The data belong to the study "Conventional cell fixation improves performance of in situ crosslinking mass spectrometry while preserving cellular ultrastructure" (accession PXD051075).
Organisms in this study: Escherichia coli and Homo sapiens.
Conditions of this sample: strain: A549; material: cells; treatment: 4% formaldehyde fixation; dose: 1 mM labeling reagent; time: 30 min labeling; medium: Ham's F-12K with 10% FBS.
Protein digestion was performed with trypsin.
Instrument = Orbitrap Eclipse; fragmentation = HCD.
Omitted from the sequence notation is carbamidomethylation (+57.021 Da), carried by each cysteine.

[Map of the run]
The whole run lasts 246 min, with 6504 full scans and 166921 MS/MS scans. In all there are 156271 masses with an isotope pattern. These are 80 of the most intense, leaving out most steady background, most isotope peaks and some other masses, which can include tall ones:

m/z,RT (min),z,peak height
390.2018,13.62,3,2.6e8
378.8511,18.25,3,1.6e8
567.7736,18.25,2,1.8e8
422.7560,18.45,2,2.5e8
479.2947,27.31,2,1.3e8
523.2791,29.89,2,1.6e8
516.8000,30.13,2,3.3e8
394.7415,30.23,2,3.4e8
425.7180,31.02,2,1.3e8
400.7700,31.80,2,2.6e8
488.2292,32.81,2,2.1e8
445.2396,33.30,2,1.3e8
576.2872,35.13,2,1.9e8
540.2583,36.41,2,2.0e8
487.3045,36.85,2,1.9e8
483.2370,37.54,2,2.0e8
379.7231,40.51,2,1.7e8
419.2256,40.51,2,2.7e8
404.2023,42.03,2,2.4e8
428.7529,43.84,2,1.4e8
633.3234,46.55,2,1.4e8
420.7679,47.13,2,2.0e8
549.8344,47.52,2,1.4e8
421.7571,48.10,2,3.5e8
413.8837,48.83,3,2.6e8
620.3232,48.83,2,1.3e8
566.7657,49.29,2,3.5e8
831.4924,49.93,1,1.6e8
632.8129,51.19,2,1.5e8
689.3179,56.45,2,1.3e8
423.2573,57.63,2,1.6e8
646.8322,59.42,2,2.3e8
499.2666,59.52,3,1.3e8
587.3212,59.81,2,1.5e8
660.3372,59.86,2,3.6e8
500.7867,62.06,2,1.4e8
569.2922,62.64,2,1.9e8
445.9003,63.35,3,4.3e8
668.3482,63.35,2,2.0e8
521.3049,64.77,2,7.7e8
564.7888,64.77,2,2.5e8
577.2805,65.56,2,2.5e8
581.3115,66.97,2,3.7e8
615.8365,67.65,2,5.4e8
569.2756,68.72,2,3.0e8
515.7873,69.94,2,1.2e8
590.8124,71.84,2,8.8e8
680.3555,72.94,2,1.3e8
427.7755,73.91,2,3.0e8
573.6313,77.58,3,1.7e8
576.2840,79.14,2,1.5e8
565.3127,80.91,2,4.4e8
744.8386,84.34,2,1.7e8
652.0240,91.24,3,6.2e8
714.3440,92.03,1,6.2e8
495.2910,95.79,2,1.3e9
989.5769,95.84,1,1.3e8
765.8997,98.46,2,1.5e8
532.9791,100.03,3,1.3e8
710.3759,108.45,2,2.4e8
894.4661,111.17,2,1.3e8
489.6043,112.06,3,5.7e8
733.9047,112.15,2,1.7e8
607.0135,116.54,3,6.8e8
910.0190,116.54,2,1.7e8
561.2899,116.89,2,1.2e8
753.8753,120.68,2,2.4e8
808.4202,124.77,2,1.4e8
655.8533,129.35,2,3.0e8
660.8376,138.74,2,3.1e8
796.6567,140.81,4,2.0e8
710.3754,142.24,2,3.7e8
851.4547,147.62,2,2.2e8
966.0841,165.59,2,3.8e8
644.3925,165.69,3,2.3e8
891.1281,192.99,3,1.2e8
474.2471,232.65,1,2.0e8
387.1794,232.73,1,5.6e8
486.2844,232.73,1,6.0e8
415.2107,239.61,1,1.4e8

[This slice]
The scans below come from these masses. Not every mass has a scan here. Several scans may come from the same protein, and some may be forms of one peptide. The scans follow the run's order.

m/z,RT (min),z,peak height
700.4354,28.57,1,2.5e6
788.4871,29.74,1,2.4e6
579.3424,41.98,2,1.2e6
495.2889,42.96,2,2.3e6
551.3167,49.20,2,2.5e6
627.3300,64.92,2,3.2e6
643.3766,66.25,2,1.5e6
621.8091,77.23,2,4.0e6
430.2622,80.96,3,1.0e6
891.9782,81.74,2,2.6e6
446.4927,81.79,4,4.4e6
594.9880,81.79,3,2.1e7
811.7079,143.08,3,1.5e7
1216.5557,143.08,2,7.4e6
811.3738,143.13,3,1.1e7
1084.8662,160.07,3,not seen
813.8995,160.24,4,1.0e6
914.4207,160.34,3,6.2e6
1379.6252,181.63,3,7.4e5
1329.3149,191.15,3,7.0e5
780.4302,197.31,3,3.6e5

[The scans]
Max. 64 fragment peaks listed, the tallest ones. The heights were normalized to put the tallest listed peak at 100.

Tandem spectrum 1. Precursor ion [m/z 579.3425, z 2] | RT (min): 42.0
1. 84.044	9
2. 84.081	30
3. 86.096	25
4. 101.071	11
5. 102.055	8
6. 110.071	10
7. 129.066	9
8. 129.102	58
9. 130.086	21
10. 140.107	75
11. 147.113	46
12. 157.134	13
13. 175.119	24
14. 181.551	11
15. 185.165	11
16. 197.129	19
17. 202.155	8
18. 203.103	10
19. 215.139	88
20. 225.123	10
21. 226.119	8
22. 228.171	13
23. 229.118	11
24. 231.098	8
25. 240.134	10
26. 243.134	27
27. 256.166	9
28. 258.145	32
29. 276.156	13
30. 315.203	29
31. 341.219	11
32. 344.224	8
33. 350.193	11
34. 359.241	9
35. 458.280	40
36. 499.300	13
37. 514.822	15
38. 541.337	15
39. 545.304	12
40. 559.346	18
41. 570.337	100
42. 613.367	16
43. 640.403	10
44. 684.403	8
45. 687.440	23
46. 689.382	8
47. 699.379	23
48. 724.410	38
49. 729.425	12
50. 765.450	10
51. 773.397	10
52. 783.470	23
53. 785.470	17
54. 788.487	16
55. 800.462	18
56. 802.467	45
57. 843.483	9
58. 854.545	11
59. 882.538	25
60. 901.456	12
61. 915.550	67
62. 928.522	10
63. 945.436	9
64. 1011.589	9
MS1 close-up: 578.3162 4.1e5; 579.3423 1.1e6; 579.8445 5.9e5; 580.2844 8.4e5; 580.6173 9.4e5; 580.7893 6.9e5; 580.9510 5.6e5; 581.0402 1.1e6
Putative peptide: EILDKK[+56.0262]VEK
ID confidence: 90%
Fragment ions:
m/z 84.044: imm(E-H2O)
m/z 84.081: imm(K-NH3)
m/z 86.096: imm(L/I)
m/z 102.055: a1
m/z 129.102: y1-H2O
m/z 130.086: y1-NH3
m/z 147.113: y1
m/z 215.139: a2
m/z 225.123: b2-H2O
m/z 229.118: internal LD
m/z 243.134: b2
m/z 258.145: y2-H2O
m/z 276.156: y2
m/z 344.224: y5 2+
m/z 458.280: y7 2+
m/z 514.822: y8 2+
m/z 541.337: y4-H2O
m/z 559.346: y4
m/z 570.337: prec-H2O 2+
m/z 687.440: y5
m/z 765.450: b6-H2O
m/z 802.467: y6
m/z 882.538: b7
m/z 915.550: y7

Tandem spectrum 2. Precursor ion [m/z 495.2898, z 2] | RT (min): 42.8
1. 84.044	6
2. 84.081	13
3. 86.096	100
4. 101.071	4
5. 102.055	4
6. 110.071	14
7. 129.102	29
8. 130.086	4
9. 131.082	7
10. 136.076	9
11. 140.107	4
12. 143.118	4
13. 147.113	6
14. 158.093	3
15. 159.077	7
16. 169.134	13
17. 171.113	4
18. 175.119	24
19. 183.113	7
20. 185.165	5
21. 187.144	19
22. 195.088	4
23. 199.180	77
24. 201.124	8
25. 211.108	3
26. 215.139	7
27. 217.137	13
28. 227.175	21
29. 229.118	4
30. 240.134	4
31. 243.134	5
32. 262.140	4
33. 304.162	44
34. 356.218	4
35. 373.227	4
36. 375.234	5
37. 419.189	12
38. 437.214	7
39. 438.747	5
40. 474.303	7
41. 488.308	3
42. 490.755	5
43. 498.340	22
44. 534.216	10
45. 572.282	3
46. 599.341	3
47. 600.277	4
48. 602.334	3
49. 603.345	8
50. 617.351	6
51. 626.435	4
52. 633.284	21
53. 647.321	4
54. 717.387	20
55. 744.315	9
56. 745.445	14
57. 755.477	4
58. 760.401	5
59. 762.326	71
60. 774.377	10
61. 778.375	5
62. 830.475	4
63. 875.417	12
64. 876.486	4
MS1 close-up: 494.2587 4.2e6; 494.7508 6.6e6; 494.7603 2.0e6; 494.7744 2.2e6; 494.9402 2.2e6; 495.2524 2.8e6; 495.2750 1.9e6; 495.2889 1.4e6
Putative peptide: LMKEILDK
ID confidence: 99%
Fragment ions:
m/z 84.044: imm(E-H2O)
m/z 84.081: imm(K-NH3)
m/z 86.096: imm(L/I)
m/z 102.055: imm(E)
m/z 129.102: y1-H2O
m/z 130.086: y1-NH3
m/z 147.113: y1
m/z 217.137: a2
m/z 262.140: y2
m/z 356.218: internal EIL
m/z 373.227: b3
m/z 438.747: y7 2+
m/z 488.308: y4
m/z 599.341: y5-H2O
m/z 617.351: y5
m/z 745.445: y6
m/z 876.486: y7
Looks chimeric with: SAINEVVTR, 2+, precursor 494.77. Ions: b2 159.077, y1 175.119, y3 375.234, y4 474.303, y5 603.345, y6 717.387, y7 830.475

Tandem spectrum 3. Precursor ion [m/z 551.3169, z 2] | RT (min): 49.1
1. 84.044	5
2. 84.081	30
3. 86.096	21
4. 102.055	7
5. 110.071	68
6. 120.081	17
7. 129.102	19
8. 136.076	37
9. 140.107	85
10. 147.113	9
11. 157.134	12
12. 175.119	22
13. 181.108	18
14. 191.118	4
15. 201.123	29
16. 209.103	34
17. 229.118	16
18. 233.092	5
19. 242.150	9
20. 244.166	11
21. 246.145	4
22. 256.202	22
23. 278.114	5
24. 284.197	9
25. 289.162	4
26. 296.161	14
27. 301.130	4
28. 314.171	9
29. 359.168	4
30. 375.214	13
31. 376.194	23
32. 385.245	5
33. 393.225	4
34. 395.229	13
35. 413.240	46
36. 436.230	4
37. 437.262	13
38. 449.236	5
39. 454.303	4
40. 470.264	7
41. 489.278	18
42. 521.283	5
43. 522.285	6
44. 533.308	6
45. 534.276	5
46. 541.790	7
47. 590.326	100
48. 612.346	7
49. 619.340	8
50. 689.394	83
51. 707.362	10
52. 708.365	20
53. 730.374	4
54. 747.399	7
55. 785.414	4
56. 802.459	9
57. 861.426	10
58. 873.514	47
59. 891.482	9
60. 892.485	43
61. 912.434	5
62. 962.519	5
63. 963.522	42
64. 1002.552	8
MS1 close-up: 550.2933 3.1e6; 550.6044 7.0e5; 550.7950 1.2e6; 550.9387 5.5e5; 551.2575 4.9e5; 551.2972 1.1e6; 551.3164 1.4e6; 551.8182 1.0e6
Putative peptide: VEK[+56.0262]VTISNR
ID confidence: 90%
Fragment ions:
m/z 84.044: imm(E-H2O)
m/z 86.096: imm(L/I)
m/z 102.055: imm(E)
m/z 175.119: y1
m/z 201.123: a2
m/z 229.118: b2
m/z 289.162: y2
m/z 359.168: y3-NH3
m/z 376.194: y3
m/z 385.245: a3
m/z 395.229: b3-H2O
m/z 413.240: b3
m/z 437.262: y7 2+
m/z 489.278: y4
m/z 590.326: y5
m/z 689.394: y6
m/z 873.514: y7
m/z 1002.552: y8

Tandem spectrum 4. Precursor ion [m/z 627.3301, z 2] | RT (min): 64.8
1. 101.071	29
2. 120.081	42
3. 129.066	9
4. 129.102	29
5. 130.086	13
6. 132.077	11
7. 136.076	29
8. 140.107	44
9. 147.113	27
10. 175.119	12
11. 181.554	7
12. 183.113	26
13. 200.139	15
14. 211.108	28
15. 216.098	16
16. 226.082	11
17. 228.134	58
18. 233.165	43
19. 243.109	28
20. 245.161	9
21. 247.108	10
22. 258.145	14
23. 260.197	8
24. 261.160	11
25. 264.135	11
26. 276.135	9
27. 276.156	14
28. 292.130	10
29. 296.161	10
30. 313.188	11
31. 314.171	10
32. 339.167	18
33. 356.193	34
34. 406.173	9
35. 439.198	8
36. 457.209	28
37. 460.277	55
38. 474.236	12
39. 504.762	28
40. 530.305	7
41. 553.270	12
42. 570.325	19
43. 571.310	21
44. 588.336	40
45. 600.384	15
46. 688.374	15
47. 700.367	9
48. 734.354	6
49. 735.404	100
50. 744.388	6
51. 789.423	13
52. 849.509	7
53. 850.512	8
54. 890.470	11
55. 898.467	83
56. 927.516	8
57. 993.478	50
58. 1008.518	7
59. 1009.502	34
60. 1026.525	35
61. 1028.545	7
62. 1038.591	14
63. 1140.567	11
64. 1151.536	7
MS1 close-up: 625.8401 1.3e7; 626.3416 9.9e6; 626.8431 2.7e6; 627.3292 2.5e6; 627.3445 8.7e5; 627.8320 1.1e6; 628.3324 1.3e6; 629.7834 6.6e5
Putative peptide: LNQYFQK[+56.0262]EK
ID confidence: 90%
Fragment ions:
m/z 101.071: imm(Q)
m/z 120.081: imm(F)
m/z 129.102: y1-H2O
m/z 130.086: y1-NH3
m/z 136.076: imm(Y)
m/z 147.113: y1
m/z 200.139: a2
m/z 211.108: b2-NH3
m/z 228.134: b2
m/z 243.109: internal NQ
m/z 258.145: y2-H2O
m/z 264.135: internal QY-CO
m/z 276.135: internal FQ
m/z 276.156: y2
m/z 292.130: internal QY
m/z 296.161: internal K[+56.0262]E-H2O
m/z 313.188: internal QK[+56.0262]
m/z 314.171: internal K[+56.0262]E
m/z 339.167: b3-NH3
m/z 356.193: b3
m/z 406.173: internal NQY
m/z 439.198: internal QYF
m/z 460.277: y3
m/z 504.762: y7-H2O 2+
m/z 570.325: y4-H2O
m/z 571.310: y4-NH3
m/z 588.336: y4
m/z 735.404: y5
m/z 898.467: y6
m/z 1008.518: y7-H2O
m/z 1009.502: y7-NH3
m/z 1026.525: y7
m/z 1140.567: y8

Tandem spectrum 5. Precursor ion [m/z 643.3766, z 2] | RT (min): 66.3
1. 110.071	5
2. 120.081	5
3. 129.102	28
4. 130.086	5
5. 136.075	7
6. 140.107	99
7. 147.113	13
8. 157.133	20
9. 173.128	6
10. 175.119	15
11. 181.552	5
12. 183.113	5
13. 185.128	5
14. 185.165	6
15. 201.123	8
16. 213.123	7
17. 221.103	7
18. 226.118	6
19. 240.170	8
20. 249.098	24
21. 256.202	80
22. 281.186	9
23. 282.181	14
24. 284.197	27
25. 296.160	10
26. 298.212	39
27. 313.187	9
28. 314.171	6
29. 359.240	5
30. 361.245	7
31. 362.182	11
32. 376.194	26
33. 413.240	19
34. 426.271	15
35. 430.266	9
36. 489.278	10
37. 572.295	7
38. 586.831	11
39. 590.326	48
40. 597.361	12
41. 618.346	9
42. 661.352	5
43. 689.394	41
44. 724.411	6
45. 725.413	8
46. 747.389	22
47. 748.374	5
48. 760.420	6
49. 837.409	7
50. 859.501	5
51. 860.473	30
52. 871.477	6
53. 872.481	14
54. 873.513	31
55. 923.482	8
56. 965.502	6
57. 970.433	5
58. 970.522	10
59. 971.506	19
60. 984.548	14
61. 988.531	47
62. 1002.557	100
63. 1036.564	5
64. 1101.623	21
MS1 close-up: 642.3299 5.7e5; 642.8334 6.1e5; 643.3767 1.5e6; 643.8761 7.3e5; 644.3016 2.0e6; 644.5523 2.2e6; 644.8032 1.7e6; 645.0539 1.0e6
Compared with scan 3, the neutral mass is about 184.12 Da heavier. Recurring here: scan 3's y1, y3, y4, y5, y6, y7 and y8. Shifted by that mass: scan 3's b2 to 413.240 (b3 here), b3 to 597.361 (b4 here).
Putative peptide: K[+56.0262]VEK[+56.0262]VTISNR
ID confidence: 90%
Fragment ions:
m/z 157.133: a1
m/z 173.128: internal VT-CO
m/z 175.119: y1
m/z 183.113: internal VT-H2O
m/z 201.123: internal VT
m/z 256.202: a2
m/z 284.197: b2
m/z 296.160: internal EK[+56.0262]-H2O
m/z 314.171: internal EK[+56.0262]
m/z 376.194: y3
m/z 413.240: b3
m/z 489.278: y4
m/z 590.326: y5
m/z 597.361: b4
m/z 689.394: y6
m/z 873.513: y7
m/z 984.548: y8-H2O
m/z 1002.557: y8
m/z 1101.623: y9

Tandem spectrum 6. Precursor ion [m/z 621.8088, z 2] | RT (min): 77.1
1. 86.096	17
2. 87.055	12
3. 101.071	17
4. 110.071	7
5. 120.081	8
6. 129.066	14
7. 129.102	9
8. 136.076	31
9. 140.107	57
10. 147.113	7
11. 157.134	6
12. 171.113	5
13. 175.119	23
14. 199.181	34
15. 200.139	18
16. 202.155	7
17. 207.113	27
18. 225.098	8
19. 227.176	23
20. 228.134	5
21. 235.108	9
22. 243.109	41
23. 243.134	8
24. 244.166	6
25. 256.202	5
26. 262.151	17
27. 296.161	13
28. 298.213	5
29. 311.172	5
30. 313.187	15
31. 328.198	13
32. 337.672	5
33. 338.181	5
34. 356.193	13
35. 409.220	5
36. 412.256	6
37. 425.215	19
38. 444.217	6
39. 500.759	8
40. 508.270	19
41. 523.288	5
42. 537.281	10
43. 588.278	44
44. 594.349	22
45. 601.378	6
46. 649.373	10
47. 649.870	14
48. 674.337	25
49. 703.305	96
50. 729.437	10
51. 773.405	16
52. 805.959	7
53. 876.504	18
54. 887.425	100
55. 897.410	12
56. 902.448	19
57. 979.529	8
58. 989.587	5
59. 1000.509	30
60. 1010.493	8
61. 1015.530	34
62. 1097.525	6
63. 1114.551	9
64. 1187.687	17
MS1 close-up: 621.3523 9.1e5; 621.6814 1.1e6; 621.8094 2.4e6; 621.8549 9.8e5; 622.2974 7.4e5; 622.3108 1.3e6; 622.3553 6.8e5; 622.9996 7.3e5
Putative peptide: GANLK[+56.0262]DYYSR
ID confidence: 90%
Fragment ions:
m/z 86.096: imm(L/I)
m/z 87.055: imm(N)
m/z 101.071: a2
m/z 129.066: b2
m/z 136.076: imm(Y)
m/z 175.119: y1
m/z 200.139: internal NL-CO
m/z 225.098: b3-H2O
m/z 228.134: internal NL
m/z 243.109: b3
m/z 262.151: y2
m/z 298.213: internal LK[+56.0262]
m/z 328.198: a4
m/z 338.181: b4-H2O
m/z 356.193: b4
m/z 412.256: internal NLK[+56.0262]
m/z 425.215: y3
m/z 444.217: y6 2+
m/z 500.759: y7 2+
m/z 523.288: b5-NH3
m/z 588.278: y4
m/z 703.305: y5
m/z 887.425: y6
m/z 1000.509: y7
m/z 1097.525: y8-NH3
m/z 1114.551: y8

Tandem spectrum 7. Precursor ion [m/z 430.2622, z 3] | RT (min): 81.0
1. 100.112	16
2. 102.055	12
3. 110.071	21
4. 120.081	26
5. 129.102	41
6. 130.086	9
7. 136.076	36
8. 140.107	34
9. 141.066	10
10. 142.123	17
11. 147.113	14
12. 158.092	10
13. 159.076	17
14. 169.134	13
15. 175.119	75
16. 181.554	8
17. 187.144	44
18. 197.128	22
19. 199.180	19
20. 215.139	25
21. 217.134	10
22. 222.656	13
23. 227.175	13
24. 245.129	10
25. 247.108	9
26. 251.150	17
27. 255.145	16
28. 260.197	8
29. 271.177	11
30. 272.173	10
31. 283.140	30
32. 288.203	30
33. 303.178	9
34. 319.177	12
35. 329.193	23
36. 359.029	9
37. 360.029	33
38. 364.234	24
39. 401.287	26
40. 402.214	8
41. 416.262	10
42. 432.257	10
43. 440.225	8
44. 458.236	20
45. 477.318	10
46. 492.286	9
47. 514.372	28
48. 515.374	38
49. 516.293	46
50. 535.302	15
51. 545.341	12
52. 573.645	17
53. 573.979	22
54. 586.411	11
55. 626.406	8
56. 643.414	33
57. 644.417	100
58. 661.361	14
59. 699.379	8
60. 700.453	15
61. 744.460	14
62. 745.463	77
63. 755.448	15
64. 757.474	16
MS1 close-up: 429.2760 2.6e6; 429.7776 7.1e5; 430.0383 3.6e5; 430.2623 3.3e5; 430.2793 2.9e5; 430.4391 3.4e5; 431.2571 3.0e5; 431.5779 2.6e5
Putative peptide: ILHLLGK[+56.0262]EGPR
ID confidence: 90%
Fragment ions:
m/z 102.055: imm(E)
m/z 110.071: imm(H)
m/z 158.092: y1-NH3
m/z 175.119: y1
m/z 199.180: a2
m/z 227.175: b2
m/z 255.145: y2-NH3
m/z 272.173: y2
m/z 329.193: y3
m/z 364.234: b3
m/z 440.225: y4-H2O
m/z 458.236: y4
m/z 477.318: b4
m/z 699.379: y6

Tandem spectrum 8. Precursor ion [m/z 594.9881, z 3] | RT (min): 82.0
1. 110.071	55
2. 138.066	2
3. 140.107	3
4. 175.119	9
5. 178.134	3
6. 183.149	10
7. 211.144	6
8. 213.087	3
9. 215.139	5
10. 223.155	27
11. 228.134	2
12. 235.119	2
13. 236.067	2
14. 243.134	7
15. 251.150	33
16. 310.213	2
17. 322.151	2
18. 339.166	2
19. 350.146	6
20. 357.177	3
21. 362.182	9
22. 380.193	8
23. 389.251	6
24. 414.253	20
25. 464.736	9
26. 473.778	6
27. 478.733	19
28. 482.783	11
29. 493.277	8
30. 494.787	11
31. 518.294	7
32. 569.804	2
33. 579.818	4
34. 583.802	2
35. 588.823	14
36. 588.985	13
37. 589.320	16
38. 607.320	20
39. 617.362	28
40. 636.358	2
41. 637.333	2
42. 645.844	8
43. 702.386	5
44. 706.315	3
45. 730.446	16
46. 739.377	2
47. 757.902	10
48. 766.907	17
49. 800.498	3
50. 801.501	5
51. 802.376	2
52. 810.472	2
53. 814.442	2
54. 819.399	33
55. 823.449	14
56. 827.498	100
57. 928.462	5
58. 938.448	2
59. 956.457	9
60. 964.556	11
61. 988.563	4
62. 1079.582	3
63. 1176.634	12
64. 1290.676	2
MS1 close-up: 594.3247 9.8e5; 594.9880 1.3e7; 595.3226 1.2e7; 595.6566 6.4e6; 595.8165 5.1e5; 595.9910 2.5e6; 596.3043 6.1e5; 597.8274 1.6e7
Putative peptide: HLEINPDHPIVETLR
ID confidence: 99%
Fragment ions:
m/z 110.071: imm(H)
m/z 175.119: y1
m/z 183.149: internal PI-CO
m/z 211.144: internal PI
m/z 213.087: internal PD
m/z 215.139: internal TL
m/z 223.155: a2
m/z 228.134: internal IN
m/z 235.119: internal HP
m/z 243.134: internal LE
m/z 251.150: b2
m/z 310.213: internal PIV
m/z 339.166: internal EIN-H2O
m/z 350.146: internal PDH
m/z 357.177: internal EIN
m/z 362.182: b3-H2O
m/z 380.193: b3
m/z 389.251: y3
m/z 414.253: y7 2+
m/z 473.778: y8-H2O 2+
m/z 478.733: b8 2+
m/z 482.783: y8 2+
m/z 493.277: b4
m/z 518.294: y4
m/z 579.818: y10-H2O 2+
m/z 583.802: b10 2+
m/z 588.823: y10 2+
m/z 588.985: prec-H2O 3+
m/z 589.320: prec-H2O 3+ isotope
m/z 607.320: b5
m/z 617.362: y5
m/z 637.333: y11-NH3 2+
m/z 645.844: y11 2+
m/z 702.386: y12 2+
m/z 730.446: y6
m/z 739.377: b13-H2O 2+
m/z 757.902: y13-H2O 2+
m/z 766.907: y13 2+
m/z 802.376: b7-NH3
m/z 810.472: y7-NH3
m/z 814.442: y14-H2O 2+
m/z 819.399: b7
m/z 823.449: y14 2+
m/z 827.498: y7
m/z 928.462: a8
m/z 938.448: b8-H2O
m/z 956.457: b8
m/z 964.556: y8
m/z 1079.582: y9
m/z 1176.634: y10
m/z 1290.676: y11

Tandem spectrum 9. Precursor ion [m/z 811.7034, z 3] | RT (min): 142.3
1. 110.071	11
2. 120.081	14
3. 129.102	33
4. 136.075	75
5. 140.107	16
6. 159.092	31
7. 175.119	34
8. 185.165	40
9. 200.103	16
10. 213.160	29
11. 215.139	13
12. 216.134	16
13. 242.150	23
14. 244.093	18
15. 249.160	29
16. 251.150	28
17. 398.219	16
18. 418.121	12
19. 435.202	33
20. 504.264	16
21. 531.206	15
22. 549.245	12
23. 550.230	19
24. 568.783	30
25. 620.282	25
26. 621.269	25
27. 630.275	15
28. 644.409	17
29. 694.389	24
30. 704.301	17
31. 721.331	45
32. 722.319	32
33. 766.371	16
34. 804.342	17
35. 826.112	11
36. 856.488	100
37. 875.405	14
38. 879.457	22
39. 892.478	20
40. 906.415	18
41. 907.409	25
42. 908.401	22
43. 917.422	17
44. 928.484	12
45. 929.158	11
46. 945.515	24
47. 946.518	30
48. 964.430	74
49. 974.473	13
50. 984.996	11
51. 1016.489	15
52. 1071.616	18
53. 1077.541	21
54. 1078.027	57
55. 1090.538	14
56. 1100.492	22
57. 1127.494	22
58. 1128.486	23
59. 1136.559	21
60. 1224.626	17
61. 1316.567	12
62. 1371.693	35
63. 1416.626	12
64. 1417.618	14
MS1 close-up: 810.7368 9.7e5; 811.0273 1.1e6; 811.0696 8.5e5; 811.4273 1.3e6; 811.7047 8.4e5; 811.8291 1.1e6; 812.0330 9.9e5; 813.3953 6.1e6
Putative peptide: LVSSPCCIVTSTYGWTANMER isolated at M+1
ID confidence: 65%
Fragment ions:
m/z 136.075: imm(Y)
m/z 159.092: imm(W)
m/z 175.119: y1
m/z 185.165: a2
m/z 213.160: b2
m/z 418.121: internal PCC
m/z 435.202: y3
m/z 531.206: internal PCCI
m/z 549.245: y4
m/z 620.282: y5
m/z 630.275: internal PCCIV
m/z 704.301: y6-NH3
m/z 721.331: y6
m/z 804.342: b7
m/z 907.409: y7
m/z 917.422: b8
m/z 964.430: y8
m/z 1016.489: b9
m/z 1127.494: y9
m/z 1416.626: y12
m/z 1417.618: y12 isotope

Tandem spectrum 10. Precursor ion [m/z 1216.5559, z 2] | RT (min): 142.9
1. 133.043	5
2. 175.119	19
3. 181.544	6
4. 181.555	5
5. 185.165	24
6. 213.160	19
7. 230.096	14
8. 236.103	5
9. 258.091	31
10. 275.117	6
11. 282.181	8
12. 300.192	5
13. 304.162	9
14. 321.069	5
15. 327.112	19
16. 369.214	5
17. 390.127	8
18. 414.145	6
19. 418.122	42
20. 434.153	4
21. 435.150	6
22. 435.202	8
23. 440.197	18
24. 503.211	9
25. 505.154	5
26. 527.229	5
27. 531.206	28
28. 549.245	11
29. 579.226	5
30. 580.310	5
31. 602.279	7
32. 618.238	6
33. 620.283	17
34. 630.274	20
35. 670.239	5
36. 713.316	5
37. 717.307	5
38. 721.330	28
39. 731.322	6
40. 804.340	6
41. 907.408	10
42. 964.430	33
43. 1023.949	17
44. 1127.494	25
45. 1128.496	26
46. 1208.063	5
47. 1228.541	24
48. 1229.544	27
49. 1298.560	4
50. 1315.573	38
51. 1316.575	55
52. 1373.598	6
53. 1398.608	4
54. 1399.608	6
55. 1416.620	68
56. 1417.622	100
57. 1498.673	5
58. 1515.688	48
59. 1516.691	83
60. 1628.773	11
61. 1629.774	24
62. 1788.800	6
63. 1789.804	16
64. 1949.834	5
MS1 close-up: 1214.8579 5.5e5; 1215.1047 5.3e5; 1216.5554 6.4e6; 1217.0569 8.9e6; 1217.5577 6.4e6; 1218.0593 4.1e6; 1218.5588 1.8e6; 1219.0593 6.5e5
Putative peptide: LVSSPCCIVTSTYGWTANMER
ID confidence: 99%
Fragment ions:
m/z 133.043: imm(C(cam))
m/z 175.119: y1
m/z 185.165: a2
m/z 213.160: b2
m/z 230.096: internal PC-CO
m/z 258.091: internal PC
m/z 282.181: b3-H2O
m/z 300.192: b3
m/z 304.162: y2
m/z 321.069: internal CC
m/z 369.214: b4-H2O
m/z 418.122: internal PCC
m/z 434.153: internal CCI
m/z 435.202: y3
m/z 505.154: internal SPCC
m/z 531.206: internal PCCI
m/z 549.245: y4
m/z 620.283: y5
m/z 630.274: internal PCCIV
m/z 721.330: y6
m/z 731.322: internal PCCIVT
m/z 804.340: b7
m/z 907.408: y7
m/z 964.430: y8
m/z 1127.494: y9
m/z 1128.496: y9 isotope
m/z 1228.541: y10
m/z 1229.544: y10 isotope
m/z 1315.573: y11
m/z 1316.575: y11 isotope
m/z 1398.608: y12-H2O
m/z 1399.608: y12-H2O isotope
m/z 1416.620: y12
m/z 1417.622: y12 isotope
m/z 1498.673: y13-NH3
m/z 1515.688: y13
m/z 1516.691: y13 isotope
m/z 1628.773: y14
m/z 1788.800: y15

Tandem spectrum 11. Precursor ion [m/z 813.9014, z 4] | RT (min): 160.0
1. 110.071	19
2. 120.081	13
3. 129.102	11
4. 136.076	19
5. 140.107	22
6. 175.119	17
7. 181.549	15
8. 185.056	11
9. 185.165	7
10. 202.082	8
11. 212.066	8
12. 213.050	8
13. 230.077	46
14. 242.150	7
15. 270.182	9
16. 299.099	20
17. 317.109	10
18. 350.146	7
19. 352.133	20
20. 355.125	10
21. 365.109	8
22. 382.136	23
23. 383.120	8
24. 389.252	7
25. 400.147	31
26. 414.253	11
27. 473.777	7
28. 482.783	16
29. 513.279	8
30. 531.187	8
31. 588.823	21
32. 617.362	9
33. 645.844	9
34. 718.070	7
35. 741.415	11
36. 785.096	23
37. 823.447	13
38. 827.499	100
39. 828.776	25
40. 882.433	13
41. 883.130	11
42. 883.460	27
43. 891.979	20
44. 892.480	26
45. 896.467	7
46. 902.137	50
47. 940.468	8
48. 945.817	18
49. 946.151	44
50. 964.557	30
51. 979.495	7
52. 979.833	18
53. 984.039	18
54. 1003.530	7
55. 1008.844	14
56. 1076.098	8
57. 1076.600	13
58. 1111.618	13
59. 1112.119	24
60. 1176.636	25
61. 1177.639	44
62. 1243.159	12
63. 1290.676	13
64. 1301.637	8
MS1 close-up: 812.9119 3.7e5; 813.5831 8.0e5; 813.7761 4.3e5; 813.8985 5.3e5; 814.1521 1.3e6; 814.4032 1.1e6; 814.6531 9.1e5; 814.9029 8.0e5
Against scan 8, the neutral mass is about 1469.63 Da heavier. Recurring here: scan 8's y7 2+, y8, y8 2+, y10, y10 2+, y11, y11 2+ and y14 2+.
Putative peptide: DNSTMGYMMAK[+56.0262]K[+56.0262]HLEINPDHPIVETLR
ID confidence: 90%
Fragment ions:
m/z 110.071: imm(H)
m/z 136.076: imm(Y)
m/z 175.119: y1
m/z 202.082: a2
m/z 212.066: b2-H2O
m/z 213.050: b2-NH3
m/z 230.077: b2
m/z 299.099: b3-H2O
m/z 317.109: b3
m/z 350.146: internal PDH
m/z 352.133: internal MGY
m/z 389.252: y3
m/z 400.147: b4-H2O
m/z 414.253: y7 2+
m/z 473.777: y8-H2O 2+
m/z 482.783: y8 2+
m/z 531.187: b5-H2O
m/z 588.823: y10 2+
m/z 617.362: y5
m/z 645.844: y11 2+
m/z 741.415: y18 3+
m/z 785.096: y19 3+
m/z 823.447: y14 2+
m/z 827.499: y7
m/z 828.776: y20 3+
m/z 883.130: y21 3+
m/z 883.460: y15-NH3 2+
m/z 891.979: y15 2+
m/z 892.480: y15 2+ isotope
m/z 902.137: y22 3+
m/z 945.817: y23 3+
m/z 946.151: y23 3+ isotope
m/z 964.557: y8
m/z 979.495: y24 3+
m/z 979.833: y24 3+ isotope
m/z 984.039: y16 2+
m/z 1076.098: y17 2+
m/z 1076.600: y17 2+ isotope
m/z 1111.618: y18 2+
m/z 1112.119: y18 2+ isotope
m/z 1176.636: y10
m/z 1290.676: y11

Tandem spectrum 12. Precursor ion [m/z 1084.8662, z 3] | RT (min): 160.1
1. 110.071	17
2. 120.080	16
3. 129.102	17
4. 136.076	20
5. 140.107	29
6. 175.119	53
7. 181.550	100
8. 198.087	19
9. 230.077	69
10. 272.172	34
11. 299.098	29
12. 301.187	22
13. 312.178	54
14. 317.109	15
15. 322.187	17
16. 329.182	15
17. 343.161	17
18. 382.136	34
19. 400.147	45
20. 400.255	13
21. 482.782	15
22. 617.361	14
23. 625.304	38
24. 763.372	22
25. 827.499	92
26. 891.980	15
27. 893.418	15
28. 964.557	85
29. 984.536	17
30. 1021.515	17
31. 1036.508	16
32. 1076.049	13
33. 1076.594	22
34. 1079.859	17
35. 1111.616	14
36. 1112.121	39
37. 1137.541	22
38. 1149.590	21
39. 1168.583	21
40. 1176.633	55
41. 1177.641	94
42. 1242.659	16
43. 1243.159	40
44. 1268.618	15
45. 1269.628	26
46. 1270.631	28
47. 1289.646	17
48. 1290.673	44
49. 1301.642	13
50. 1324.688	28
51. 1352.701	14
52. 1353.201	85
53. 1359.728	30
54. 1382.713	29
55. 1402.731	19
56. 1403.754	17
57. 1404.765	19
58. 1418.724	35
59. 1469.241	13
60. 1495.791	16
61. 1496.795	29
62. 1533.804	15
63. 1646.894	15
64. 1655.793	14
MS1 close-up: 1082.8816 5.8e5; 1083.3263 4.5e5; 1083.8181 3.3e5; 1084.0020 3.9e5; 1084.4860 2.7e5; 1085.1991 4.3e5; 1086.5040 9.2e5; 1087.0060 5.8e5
The same neutral mass as scan 11, at another charge and at about the same time. Shared peaks include that scan's y5, y7, y8, y8 2+, y10, y11, y15 2+ and y18 2+.
Putative peptide: DNSTMGYMMAK[+56.0262]K[+56.0262]HLEINPDHPIVETLR
ID confidence: 90%
Fragment ions:
m/z 110.071: imm(H)
m/z 136.076: imm(Y)
m/z 175.119: y1
m/z 230.077: b2
m/z 299.098: b3-H2O
m/z 317.109: b3
m/z 400.147: b4-H2O
m/z 482.782: y8 2+
m/z 617.361: y5
m/z 827.499: y7
m/z 891.980: y15 2+
m/z 964.557: y8
m/z 1111.616: y18 2+
m/z 1176.633: y10
m/z 1242.659: y20 2+
m/z 1243.159: y20 2+ isotope
m/z 1290.673: y11
m/z 1352.701: y22 2+
m/z 1403.754: y12
m/z 1404.765: y12 isotope

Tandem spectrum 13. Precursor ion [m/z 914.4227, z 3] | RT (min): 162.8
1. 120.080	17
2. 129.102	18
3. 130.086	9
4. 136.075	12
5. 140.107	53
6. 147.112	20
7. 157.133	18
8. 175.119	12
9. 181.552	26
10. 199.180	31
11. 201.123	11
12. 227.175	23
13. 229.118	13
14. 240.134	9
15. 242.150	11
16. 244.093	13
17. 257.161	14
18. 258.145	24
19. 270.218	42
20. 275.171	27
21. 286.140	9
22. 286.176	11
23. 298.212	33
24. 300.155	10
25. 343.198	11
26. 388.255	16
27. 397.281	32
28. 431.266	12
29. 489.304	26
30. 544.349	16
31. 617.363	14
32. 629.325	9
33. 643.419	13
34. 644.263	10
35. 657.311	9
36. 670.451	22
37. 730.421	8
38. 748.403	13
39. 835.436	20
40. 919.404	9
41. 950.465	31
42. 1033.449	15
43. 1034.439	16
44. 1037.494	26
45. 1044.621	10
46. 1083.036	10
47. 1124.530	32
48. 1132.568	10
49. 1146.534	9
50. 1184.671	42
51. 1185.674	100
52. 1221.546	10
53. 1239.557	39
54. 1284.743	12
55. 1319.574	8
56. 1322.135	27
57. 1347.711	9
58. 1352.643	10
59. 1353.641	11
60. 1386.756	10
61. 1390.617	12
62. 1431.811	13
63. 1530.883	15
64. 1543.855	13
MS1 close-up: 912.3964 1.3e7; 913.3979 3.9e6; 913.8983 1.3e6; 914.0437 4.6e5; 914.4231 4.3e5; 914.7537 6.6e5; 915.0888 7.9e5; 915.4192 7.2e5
Putative peptide: no reliable match

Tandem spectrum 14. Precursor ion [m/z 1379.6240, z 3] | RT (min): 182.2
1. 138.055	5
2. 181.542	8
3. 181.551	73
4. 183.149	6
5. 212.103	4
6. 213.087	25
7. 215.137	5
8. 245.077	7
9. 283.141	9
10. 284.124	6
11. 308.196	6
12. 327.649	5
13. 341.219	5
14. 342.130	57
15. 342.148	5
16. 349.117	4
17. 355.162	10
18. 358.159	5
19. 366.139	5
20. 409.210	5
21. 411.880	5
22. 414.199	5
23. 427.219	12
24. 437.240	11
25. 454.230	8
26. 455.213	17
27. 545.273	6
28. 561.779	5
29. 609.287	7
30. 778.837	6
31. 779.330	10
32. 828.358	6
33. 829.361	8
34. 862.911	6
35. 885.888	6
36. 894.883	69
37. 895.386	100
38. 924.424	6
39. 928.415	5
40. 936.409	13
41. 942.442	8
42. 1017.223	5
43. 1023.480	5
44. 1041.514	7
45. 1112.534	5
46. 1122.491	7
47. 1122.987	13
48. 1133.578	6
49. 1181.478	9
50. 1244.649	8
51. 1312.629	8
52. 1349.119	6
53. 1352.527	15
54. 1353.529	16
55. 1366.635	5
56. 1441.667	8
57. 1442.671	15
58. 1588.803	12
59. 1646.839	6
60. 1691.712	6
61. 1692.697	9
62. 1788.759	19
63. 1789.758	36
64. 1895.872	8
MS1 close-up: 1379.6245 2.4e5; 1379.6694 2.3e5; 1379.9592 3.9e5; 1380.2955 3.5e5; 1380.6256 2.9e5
Putative peptide: LGLGIDEDEVAAEEPNAAVPDEIPPLEGDEDASR[+0.9840]MEEVD
ID confidence: 15%
Next best: LGLGIDEDEVAAEEPN[+0.9840]AAVPDEIPPLEGDEDASRMEEVD (confidence 15%)
The peaks do not settle the modification site.
Fragment ions (first sequence):
m/z 283.141: internal PNA
m/z 308.196: internal IPP
m/z 341.219: b4
m/z 342.130: internal PDE
m/z 437.240: internal EIPP
m/z 455.213: internal PDEI
m/z 609.287: internal PPLEGD
m/z 779.330: y6
m/z 895.386: y16 2+
m/z 924.424: b9-H2O
m/z 942.442: b9
m/z 1023.480: b10-H2O
m/z 1041.514: b10
m/z 1112.534: b11
m/z 1122.491: y20 2+
m/z 1122.987: y20 2+ isotope
m/z 1181.478: y10
m/z 1312.629: b13
m/z 1353.529: y12
m/z 1441.667: b14
m/z 1692.697: y15
m/z 1789.758: y16

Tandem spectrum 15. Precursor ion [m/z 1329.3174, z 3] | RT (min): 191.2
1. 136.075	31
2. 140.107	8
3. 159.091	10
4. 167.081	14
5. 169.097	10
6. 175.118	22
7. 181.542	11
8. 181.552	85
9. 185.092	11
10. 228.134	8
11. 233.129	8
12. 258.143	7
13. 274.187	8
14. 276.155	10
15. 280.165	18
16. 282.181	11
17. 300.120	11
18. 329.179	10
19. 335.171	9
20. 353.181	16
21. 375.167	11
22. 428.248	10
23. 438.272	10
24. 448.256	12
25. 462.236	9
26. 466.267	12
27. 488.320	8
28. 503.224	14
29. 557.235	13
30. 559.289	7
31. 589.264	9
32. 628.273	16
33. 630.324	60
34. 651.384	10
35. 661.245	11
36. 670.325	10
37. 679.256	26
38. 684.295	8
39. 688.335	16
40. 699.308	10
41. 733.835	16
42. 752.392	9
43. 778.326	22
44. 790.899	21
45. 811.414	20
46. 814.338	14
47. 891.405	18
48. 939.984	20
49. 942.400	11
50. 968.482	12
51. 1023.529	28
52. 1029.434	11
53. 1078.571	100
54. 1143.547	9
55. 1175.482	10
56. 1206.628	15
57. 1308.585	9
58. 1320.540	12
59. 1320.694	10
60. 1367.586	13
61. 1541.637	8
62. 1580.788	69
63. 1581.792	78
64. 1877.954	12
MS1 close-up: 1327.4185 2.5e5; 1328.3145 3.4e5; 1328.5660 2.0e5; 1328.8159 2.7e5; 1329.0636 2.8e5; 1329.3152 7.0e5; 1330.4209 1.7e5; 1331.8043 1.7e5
Putative peptide: VTVQMEPSDSYEVLSCIPAPSLPYNQPGICYTLVR isolated at M+2
ID confidence: 90%
Fragment ions:
m/z 136.075: imm(Y)
m/z 175.118: y1
m/z 274.187: y2
m/z 282.181: b3-H2O
m/z 300.120: internal PSD
m/z 329.179: internal TVQ
m/z 353.181: internal PAPS
m/z 375.167: internal PYN
m/z 428.248: b4
m/z 466.267: internal PAPSL
m/z 488.320: y4
m/z 503.224: internal PYNQ
m/z 559.289: b5
m/z 651.384: y5
m/z 670.325: b6-H2O
m/z 679.256: internal PSDSYE
m/z 688.335: b6
m/z 790.899: y13 2+
m/z 811.414: y6
m/z 1023.529: y18 2+
m/z 1078.571: y9
m/z 1206.628: y10
m/z 1580.788: y13
m/z 1581.792: y13 isotope
m/z 1877.954: y16

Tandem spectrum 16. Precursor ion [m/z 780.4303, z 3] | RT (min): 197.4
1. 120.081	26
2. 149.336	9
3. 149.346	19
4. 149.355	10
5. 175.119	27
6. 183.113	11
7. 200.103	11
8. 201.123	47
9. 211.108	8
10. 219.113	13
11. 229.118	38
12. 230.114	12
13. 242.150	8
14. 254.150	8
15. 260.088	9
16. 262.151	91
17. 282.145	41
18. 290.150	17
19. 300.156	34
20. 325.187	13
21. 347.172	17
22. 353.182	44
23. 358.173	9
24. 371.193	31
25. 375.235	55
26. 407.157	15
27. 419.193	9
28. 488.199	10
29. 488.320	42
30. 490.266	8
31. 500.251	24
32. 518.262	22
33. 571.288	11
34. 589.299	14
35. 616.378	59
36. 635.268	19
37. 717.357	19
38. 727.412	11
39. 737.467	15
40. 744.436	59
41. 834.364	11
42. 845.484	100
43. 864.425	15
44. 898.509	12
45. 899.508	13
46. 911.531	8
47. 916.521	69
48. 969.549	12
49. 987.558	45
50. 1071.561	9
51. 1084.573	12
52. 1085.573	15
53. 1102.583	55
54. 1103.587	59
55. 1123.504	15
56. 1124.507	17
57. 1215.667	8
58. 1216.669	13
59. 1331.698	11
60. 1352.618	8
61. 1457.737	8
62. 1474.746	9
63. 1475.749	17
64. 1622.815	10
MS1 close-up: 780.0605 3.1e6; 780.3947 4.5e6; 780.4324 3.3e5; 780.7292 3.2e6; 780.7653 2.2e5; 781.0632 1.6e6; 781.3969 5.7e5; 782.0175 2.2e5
Putative peptide: no peptide assigned

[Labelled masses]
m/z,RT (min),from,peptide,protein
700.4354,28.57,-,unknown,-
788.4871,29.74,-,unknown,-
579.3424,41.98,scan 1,EILDKK[+56.0262]VEK,HSP90AB1 (or a close relative)
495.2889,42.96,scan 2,LMKEILDK,HSP90AB1 (or a close relative)
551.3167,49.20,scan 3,VEK[+56.0262]VTISNR,HSP90AB1 (or a close relative)
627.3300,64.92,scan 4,LNQYFQK[+56.0262]EK,DHX9
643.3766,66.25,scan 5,K[+56.0262]VEK[+56.0262]VTISNR,HSP90AB1 (or a close relative)
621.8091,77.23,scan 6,GANLK[+56.0262]DYYSR,DHX9
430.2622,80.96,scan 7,ILHLLGK[+56.0262]EGPR,COPG2
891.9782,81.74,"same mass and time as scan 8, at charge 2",HLEINPDHPIVETLR,HSP90AB1
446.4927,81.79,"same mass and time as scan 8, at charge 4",HLEINPDHPIVETLR,HSP90AB1
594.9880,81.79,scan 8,HLEINPDHPIVETLR,HSP90AB1
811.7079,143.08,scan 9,LVSSPCCIVTSTYGWTANMER isolated at M+1 (uncertain),"HSP90AB1, if the peptide is right"
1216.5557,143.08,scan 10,LVSSPCCIVTSTYGWTANMER,HSP90AB1
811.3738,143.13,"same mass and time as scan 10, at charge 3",LVSSPCCIVTSTYGWTANMER,HSP90AB1
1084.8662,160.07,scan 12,DNSTMGYMMAK[+56.0262]K[+56.0262]HLEINPDHPIVETLR,HSP90AB1
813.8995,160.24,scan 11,DNSTMGYMMAK[+56.0262]K[+56.0262]HLEINPDHPIVETLR,HSP90AB1
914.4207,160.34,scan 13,unknown,-
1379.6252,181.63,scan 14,LGLGIDEDEVAAEEPNAAVPDEIPPLEGDEDASR[+0.9840]MEEVD (only a guess),"HSP90AB1, if the peptide is right"
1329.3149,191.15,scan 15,VTVQMEPSDSYEVLSCIPAPSLPYNQPGICYTLVR isolated at M+2,COPG2
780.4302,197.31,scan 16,unknown,-

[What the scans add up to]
- Scans 1, 2, 3, 5, 8, 10, 11 and 12: 7 peptides of Heat shock protein HSP 90-beta (HSP90AB1, P08238). These scans cover residues 566-604 and 613-639 of its 724 residues. 4 of the peptides could also come from a close relative. Scans 9 and 14 may belong here too.
- Scans 4 and 6: 2 peptides of ATP-dependent RNA helicase A (DHX9, Q08211). These scans cover residues 142-151 and 185-193 of its 1270 residues.
- Scans 7 and 15: 2 peptides of Coatomer subunit gamma-2 (COPG2, Q9UBF2). These scans cover residues 455-465 and 674-708 of its 871 residues.